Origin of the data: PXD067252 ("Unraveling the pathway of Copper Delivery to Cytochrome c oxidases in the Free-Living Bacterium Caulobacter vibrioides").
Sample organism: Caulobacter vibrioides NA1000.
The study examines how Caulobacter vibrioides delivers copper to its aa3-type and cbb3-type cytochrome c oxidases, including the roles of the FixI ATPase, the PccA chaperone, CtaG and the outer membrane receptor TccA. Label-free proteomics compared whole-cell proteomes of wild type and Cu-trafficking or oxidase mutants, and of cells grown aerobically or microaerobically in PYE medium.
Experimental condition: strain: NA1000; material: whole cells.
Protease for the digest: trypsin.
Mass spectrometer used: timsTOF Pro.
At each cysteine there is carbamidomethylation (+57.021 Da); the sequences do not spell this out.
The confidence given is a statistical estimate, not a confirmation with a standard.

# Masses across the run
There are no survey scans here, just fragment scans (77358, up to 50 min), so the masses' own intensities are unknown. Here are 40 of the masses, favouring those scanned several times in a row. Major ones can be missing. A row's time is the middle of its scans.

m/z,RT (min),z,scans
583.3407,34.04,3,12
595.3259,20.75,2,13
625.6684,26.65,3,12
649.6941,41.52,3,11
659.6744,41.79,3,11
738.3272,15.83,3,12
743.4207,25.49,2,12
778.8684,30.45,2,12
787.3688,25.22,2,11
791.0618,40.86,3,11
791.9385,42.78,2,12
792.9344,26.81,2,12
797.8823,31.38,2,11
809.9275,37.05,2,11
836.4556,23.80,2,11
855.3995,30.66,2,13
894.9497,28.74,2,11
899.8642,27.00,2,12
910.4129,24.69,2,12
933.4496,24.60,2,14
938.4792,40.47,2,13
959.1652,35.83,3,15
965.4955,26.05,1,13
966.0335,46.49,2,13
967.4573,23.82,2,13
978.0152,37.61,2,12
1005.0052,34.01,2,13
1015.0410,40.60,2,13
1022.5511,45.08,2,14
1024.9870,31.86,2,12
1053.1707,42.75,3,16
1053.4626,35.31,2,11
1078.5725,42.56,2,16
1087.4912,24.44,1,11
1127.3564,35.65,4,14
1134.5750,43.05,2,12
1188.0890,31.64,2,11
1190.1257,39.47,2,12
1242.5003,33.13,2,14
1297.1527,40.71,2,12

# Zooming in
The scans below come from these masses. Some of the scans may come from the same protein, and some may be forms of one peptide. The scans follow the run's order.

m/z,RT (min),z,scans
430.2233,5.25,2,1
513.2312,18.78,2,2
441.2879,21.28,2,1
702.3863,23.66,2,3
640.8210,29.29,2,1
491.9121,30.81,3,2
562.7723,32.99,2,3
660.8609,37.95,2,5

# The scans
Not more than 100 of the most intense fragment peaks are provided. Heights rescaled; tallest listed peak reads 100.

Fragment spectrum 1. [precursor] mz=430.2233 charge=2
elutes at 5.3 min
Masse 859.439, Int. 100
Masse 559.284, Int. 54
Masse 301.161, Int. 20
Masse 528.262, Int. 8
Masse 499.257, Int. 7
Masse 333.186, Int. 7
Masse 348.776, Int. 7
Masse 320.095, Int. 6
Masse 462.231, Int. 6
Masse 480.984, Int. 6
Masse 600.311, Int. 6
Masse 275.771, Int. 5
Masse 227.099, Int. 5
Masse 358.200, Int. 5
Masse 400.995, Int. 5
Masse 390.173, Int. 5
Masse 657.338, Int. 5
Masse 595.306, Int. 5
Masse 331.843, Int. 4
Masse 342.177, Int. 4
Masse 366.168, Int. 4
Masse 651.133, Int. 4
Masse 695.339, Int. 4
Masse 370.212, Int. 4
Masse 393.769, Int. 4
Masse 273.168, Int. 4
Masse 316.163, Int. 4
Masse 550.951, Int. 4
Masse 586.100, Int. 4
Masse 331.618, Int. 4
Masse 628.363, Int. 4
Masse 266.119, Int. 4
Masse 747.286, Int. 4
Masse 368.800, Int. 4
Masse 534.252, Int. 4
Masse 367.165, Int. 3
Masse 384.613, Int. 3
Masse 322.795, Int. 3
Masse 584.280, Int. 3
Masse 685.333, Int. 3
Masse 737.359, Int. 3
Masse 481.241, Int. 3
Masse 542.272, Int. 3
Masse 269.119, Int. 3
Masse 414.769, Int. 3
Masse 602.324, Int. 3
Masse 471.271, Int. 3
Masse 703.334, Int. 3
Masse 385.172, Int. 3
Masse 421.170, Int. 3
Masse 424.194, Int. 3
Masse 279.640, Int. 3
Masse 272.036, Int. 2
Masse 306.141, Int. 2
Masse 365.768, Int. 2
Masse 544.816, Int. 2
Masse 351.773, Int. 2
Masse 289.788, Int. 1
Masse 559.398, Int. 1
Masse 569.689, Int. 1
Peak annotations:
  333.186 y3 +TGR
  462.231 y4 +E
  559.284 y5 +P
  358.200 y6(2+) +R
  301.161 b3 +SGR
  685.333 b7
  316.163 y3-NH3
  306.141 b6-NH3(2+)
  273.168 a3
  859.439 p
  385.172 internal PETG
Leading candidate: SGRPETGR
Confidence in the match: high
Alternatives: -

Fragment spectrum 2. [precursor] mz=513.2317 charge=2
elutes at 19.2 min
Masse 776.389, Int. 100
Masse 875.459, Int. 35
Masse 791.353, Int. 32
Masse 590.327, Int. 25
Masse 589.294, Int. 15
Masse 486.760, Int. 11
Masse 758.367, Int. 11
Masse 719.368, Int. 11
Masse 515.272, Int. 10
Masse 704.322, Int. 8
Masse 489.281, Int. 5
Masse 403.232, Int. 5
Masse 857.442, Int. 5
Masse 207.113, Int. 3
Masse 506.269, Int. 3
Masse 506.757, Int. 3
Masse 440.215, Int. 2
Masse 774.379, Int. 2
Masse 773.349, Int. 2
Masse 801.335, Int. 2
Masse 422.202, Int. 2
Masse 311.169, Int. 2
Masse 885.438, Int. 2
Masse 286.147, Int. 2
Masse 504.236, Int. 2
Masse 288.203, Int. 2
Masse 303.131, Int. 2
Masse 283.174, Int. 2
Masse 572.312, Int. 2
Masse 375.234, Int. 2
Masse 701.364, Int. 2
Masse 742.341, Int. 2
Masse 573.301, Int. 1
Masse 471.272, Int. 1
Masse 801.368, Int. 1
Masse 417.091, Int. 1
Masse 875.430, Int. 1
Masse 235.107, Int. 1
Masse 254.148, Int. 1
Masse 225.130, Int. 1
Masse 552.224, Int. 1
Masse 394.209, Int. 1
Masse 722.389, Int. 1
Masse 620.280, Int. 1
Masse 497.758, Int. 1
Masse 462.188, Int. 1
Peak annotations:
  403.232 y3 +VER
  589.294 y5 +GE
  704.322 y6 +D
  791.353 y7 +S
  235.107 b2 +SF
  286.147 y2-H2O
  773.349 y7-H2O
  207.113 a2
Leading candidate: SFSDGEVER
Confidence in the match: high
Alternatives: -

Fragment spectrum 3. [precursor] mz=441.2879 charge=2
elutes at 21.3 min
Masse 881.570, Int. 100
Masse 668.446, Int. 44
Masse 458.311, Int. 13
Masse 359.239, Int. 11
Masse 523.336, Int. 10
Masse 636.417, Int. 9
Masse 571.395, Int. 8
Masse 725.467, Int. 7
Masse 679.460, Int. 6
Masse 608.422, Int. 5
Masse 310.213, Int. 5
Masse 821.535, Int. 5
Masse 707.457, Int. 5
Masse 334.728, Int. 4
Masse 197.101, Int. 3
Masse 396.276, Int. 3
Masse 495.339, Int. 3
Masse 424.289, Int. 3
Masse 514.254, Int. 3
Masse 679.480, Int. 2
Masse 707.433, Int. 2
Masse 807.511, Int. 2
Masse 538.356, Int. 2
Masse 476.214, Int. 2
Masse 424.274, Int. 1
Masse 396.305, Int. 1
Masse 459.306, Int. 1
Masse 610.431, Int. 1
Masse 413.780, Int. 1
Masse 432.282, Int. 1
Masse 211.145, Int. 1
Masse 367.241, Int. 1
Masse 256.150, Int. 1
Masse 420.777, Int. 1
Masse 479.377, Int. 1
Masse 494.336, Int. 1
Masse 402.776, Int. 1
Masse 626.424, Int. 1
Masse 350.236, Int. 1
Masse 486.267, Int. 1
Peak annotations:
  359.239 y3 +LAR
  458.311 y4 +V
  571.395 y5 +L
  668.446 y6 +P
  334.728 y6(2+)
  424.274 b4
  523.336 b5 +V
  636.417 b6 +L
  707.457 b7 +A
  807.511 y7-NH3
  197.101 b2-NH3
  495.339 a5
  608.422 a6
  679.460 a7
  432.282 p-H2O(2+)
  881.570 p
  211.145 internal PL
  310.213 internal PLV
  494.336 internal PLVLA
Leading candidate: GRPLVLAR
Confidence in the match: high
Alternatives: -

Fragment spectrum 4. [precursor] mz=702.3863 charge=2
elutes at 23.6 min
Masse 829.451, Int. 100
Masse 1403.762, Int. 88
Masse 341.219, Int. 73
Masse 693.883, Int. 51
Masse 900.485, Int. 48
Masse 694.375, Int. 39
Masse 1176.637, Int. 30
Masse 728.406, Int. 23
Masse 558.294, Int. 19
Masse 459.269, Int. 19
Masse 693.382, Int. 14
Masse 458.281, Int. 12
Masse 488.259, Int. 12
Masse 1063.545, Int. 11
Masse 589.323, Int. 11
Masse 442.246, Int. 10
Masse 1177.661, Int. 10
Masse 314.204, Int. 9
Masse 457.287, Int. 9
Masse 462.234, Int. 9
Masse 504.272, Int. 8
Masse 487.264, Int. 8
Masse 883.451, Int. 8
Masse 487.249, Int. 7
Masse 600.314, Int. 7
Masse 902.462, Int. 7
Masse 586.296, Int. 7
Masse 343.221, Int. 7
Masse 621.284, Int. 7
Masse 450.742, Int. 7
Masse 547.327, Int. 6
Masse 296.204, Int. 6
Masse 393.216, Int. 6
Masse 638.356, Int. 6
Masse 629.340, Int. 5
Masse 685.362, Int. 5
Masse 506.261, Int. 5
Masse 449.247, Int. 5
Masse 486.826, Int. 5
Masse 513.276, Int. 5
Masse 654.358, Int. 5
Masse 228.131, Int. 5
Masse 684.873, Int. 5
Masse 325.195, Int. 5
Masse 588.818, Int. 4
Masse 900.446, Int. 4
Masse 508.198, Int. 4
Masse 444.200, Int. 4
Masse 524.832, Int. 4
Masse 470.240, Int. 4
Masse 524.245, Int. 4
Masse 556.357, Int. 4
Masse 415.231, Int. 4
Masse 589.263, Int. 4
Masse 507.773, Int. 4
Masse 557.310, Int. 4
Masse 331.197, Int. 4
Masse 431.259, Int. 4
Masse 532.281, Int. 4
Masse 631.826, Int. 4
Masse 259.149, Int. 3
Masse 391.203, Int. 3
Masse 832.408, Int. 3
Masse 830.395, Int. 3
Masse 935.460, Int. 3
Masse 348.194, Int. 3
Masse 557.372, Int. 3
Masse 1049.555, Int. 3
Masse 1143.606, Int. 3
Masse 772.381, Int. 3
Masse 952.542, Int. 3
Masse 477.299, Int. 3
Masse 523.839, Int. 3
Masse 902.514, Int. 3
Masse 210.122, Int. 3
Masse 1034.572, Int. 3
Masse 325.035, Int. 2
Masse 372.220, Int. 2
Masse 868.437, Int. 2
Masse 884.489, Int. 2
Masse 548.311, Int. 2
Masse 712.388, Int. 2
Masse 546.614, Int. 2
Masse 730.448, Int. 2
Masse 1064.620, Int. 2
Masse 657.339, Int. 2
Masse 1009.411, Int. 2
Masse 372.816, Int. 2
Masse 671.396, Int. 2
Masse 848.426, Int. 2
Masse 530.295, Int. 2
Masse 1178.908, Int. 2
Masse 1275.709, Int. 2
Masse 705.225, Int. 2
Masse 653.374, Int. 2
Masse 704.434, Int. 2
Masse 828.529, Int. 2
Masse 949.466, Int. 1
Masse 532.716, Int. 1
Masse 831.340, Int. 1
Peak annotations:
  457.287 y4
  556.357 y5 +V
  671.396 y6 +D
  728.406 y7 +G
  829.451 y8 +T
  415.231 y8(2+)
  900.485 y9 +A
  450.742 y9(2+)
  1063.545 y10 +Y
  532.281 y10(2+)
  1176.637 y11 +L
  588.818 y11(2+)
  1275.709 y12 +V
  638.356 y12(2+)
  228.131 b2 +QV
  341.219 b3 +L
  504.272 b4 +Y
  848.426 b8
  629.340 b12(2+)
  653.374 y6-H2O
  654.358 y6-NH3
  883.451 y9-NH3
  210.122 b2-H2O
  487.249 b4-NH3
  557.310 b5-H2O
  558.294 b5-NH3
  830.395 b8-H2O
  693.382 p-H2O(2+)
  693.883 p-NH3(2+)
  1403.762 p
  348.194 internal LYA
Leading candidate: QVLYATGDVGRPK
Confidence in the match: high
Alternatives: -

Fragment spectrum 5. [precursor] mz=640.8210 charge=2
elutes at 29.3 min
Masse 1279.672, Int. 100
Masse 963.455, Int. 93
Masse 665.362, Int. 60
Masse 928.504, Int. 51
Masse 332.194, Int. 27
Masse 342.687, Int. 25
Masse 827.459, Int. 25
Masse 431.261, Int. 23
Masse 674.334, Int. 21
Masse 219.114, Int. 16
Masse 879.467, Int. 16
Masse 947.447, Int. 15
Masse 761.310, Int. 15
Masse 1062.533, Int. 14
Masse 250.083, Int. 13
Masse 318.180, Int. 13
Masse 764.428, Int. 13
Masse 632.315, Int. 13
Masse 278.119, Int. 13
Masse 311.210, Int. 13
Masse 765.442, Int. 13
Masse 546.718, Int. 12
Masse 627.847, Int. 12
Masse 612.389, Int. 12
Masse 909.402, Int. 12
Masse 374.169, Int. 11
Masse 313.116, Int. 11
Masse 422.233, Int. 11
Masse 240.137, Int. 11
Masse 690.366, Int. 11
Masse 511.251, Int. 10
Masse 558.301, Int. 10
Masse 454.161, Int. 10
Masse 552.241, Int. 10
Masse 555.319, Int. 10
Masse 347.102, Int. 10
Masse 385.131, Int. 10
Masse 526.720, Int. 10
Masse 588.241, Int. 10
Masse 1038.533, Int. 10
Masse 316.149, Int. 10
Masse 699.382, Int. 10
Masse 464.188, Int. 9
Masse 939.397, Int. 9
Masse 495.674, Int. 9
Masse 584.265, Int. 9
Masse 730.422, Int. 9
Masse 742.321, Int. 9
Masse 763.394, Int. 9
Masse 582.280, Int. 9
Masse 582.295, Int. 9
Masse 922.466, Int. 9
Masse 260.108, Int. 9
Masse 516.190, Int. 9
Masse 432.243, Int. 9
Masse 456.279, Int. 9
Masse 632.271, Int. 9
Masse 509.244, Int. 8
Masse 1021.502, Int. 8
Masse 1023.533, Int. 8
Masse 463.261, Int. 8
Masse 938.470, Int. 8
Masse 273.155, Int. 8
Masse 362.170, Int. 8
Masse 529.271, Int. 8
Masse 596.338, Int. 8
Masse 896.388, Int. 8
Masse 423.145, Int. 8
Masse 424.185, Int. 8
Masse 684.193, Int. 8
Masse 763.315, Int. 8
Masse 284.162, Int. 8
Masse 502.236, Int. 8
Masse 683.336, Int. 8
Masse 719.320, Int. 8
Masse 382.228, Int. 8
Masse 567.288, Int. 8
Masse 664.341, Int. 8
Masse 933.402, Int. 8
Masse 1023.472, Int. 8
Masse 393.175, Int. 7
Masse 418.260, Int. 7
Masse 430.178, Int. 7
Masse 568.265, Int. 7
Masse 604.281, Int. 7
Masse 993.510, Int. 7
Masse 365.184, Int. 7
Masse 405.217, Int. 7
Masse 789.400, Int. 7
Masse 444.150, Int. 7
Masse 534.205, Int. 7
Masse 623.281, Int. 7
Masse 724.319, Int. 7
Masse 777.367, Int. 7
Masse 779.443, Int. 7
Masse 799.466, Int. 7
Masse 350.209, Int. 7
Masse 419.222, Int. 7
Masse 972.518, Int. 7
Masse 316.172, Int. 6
Peak annotations:
  332.194 y3 +QGK
  431.261 y4 +V
  690.366 y6 +CV
  963.455 y9 +SDA
  1062.533 y10 +V
  567.288 y11(2+) +A
  219.114 b2 +FA
  318.180 b3 +V
  405.217 b4 +S
  502.236 b5-H2O
  632.315 p-NH3(2+)
Leading candidate: FAVSDACVVQGK
Confidence in the match: high
Alternatives: -

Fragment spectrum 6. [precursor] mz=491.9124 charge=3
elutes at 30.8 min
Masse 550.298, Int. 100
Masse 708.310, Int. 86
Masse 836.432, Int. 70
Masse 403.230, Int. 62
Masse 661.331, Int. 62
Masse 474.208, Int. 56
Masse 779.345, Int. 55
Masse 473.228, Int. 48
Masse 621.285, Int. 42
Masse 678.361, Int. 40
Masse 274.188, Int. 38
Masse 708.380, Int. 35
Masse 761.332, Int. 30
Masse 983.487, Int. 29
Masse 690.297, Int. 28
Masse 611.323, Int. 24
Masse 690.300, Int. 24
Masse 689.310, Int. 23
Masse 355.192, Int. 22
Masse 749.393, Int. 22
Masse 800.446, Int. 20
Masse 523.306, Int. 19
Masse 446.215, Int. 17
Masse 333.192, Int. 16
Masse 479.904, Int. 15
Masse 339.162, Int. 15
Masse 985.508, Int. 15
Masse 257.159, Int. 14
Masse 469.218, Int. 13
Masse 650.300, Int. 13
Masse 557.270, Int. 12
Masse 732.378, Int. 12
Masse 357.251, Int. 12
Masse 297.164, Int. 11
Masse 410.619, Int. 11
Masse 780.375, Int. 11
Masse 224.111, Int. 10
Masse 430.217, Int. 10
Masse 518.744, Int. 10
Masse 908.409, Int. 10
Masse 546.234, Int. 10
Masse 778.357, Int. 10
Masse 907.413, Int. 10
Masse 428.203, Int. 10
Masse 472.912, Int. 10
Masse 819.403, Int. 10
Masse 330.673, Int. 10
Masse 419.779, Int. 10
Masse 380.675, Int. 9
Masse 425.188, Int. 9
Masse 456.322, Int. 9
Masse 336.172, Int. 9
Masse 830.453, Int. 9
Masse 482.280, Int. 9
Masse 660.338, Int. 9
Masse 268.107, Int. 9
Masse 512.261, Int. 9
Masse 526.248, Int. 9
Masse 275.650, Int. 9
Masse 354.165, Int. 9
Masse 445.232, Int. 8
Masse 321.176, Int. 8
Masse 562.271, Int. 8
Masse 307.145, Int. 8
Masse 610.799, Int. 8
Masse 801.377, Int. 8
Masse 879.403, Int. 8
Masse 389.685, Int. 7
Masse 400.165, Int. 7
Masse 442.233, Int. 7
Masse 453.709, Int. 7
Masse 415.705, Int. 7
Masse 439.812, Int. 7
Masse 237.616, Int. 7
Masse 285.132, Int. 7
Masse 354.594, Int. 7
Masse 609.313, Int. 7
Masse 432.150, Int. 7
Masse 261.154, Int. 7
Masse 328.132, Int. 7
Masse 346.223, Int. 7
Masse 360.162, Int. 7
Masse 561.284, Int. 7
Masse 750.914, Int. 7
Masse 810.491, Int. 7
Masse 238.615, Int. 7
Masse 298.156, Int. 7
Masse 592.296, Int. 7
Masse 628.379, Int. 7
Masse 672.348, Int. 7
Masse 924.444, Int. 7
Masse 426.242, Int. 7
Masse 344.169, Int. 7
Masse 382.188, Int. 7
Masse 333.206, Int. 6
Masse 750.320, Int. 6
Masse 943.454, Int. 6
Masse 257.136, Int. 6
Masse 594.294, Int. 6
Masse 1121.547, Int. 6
Peak annotations:
  274.188 y2 +VR
  403.230 y3 +E
  550.298 y4 +F
  275.650 y4(2+)
  678.361 y5 +Q
  749.393 y6 +A
  836.432 y7 +S
  983.487 y8 +F
  609.313 y10(2+) +PH
  430.217 y11(3+) +A
  924.444 b9
  650.300 b12(2+) +FEV
  257.159 y2-NH3
  660.338 y5-H2O
  661.331 y5-NH3
  330.673 y5-H2O(2+)
  732.378 y6-NH3
  819.403 y7-NH3
  336.172 b4-H2O
  473.228 b5-H2O
  474.208 b5-NH3
  621.285 b6-NH3
  708.310 b7-NH3
  354.165 b7-H2O(2+)
  778.357 b8-H2O
  779.345 b8-NH3
  389.685 b8-H2O(2+)
  907.413 b9-NH3
  453.709 b9-H2O(2+)
  285.132 internal HF
  382.188 internal PHF
  469.218 internal PHFS
  908.409 b9-NH3 13C
Leading candidate: QGAPHFSAQFEVR
Confidence in the match: high
Alternatives: -

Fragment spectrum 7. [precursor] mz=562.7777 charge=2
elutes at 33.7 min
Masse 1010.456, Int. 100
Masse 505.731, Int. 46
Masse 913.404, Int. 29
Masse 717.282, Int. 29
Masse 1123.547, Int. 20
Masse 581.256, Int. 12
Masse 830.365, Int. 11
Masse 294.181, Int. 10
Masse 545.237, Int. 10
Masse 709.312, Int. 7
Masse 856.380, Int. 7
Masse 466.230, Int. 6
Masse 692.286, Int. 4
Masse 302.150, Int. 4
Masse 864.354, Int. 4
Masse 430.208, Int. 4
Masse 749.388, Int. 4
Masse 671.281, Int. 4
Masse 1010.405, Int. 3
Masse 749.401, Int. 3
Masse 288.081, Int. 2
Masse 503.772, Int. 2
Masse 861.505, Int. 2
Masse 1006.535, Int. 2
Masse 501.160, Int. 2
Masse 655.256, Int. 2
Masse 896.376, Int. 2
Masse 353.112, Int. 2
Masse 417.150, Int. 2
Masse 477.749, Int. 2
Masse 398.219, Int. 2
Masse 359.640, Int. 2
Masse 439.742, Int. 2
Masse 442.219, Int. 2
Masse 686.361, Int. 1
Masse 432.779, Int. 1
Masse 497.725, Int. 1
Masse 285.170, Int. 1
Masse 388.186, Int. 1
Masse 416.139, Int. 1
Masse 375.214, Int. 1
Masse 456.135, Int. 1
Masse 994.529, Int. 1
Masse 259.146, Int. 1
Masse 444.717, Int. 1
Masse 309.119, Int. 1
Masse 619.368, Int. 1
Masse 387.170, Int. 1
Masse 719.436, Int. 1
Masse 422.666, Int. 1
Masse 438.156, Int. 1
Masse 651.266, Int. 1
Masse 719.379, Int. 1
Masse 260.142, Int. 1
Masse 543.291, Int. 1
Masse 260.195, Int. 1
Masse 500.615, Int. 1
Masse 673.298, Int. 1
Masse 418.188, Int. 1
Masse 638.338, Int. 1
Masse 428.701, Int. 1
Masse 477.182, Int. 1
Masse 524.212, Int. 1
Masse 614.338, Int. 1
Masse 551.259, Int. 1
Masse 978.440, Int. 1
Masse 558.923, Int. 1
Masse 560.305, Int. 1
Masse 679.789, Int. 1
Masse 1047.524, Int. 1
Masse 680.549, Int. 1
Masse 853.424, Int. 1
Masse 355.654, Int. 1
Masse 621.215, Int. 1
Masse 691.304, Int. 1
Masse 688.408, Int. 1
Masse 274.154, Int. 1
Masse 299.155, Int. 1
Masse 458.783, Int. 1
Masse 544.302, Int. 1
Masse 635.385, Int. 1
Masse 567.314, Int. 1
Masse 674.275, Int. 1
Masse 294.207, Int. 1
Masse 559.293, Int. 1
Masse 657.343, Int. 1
Peak annotations: -
Leading candidate: no confident match
Some peaks fit a peptide that may have been co-isolated: IPGFQDGDFK [z=2] - y2 294.181, y4 466.230, b5 543.291, y5 581.256, y6 709.312, b8 830.365, y7 856.380, y8 913.404, y9 1010.456

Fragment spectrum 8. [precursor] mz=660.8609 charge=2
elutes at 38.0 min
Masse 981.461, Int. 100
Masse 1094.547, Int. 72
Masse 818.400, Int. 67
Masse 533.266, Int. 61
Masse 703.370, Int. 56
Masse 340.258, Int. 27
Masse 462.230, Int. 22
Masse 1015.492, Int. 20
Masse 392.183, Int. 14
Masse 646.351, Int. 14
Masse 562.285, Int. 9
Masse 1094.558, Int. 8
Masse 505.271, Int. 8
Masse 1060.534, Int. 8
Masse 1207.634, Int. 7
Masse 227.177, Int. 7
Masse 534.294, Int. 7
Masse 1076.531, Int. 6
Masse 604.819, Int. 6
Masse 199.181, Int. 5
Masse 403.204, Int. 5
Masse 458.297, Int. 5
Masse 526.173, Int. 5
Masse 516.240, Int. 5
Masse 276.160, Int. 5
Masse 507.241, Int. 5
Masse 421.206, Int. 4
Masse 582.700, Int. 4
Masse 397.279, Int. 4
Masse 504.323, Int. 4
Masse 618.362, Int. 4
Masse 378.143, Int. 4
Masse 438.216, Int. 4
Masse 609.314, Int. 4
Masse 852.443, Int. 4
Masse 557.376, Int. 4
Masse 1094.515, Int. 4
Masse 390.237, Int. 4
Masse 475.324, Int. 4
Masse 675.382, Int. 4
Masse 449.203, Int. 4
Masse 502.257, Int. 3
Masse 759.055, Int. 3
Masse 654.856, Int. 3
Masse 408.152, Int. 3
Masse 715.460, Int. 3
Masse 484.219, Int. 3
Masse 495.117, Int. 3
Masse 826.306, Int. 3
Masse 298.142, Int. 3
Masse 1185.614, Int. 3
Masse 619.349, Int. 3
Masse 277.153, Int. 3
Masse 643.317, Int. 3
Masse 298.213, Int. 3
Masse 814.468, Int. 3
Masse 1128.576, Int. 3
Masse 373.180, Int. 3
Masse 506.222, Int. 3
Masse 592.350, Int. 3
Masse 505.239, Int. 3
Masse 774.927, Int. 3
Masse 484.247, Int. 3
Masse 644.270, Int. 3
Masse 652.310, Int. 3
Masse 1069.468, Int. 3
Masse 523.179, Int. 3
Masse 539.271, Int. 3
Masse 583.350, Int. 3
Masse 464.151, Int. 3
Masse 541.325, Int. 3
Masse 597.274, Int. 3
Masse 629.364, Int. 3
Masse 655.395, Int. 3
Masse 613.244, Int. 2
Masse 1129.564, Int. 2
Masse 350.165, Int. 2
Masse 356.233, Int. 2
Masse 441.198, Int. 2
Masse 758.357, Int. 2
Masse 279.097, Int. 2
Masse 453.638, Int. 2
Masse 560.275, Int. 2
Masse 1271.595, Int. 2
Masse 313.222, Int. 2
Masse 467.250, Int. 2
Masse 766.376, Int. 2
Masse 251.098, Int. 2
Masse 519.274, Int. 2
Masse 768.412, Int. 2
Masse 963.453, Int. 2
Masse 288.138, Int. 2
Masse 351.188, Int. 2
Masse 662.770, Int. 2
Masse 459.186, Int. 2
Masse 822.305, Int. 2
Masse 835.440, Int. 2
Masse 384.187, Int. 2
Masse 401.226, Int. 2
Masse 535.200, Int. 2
Peak annotations:
  462.230 y4
  533.266 y5 +A
  646.351 y6 +L
  703.370 y7 +G
  818.400 y8 +D
  981.461 y9 +Y
  1094.547 y10 +I
  1207.634 y11 +L
  227.177 b2 +LL
  340.258 b3 +I
  675.382 b6 +YDG
  516.240 y5-NH3
  963.453 y9-H2O
  1076.531 y10-H2O
  539.271 y10-NH3(2+)
  1128.576 b11-H2O
  199.181 a2
  277.153 internal IY
  279.097 internal YD
  390.237 internal LIY
  392.183 internal IYD
  449.203 internal IYDG
Leading candidate: LLIYDGLAGETR
Confidence in the match: high
Alternatives: -

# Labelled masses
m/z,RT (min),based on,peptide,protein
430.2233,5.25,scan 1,SGRPETGR,glnA2
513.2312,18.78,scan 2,SFSDGEVER,moeB
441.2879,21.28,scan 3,GRPLVLAR,Acyl-CoA thioesterase II (A0A0H3CCF3)
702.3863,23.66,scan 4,QVLYATGDVGRPK,moeB
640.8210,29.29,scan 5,FAVSDACVVQGK,moeB
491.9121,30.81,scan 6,QGAPHFSAQFEVR,Acyl-CoA thioesterase II (A0A0H3CCF3)
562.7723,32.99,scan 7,no label,-
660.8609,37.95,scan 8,LLIYDGLAGETR,moeB

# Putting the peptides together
- Scans 2, 4, 5 and 8: 4 peptides of Molybdopterin-synthase adenylyltransferase (moeB, A0A0H3CDC0). These scans cover residues 2-10, 73-85, 135-146 and 219-230 of its 245 residues.
- Scans 3 and 6: 2 peptides of Acyl-CoA thioesterase II (CCNA_02557, A0A0H3CCF3). These scans cover residues 137-149 and 248-255 of its 262 residues.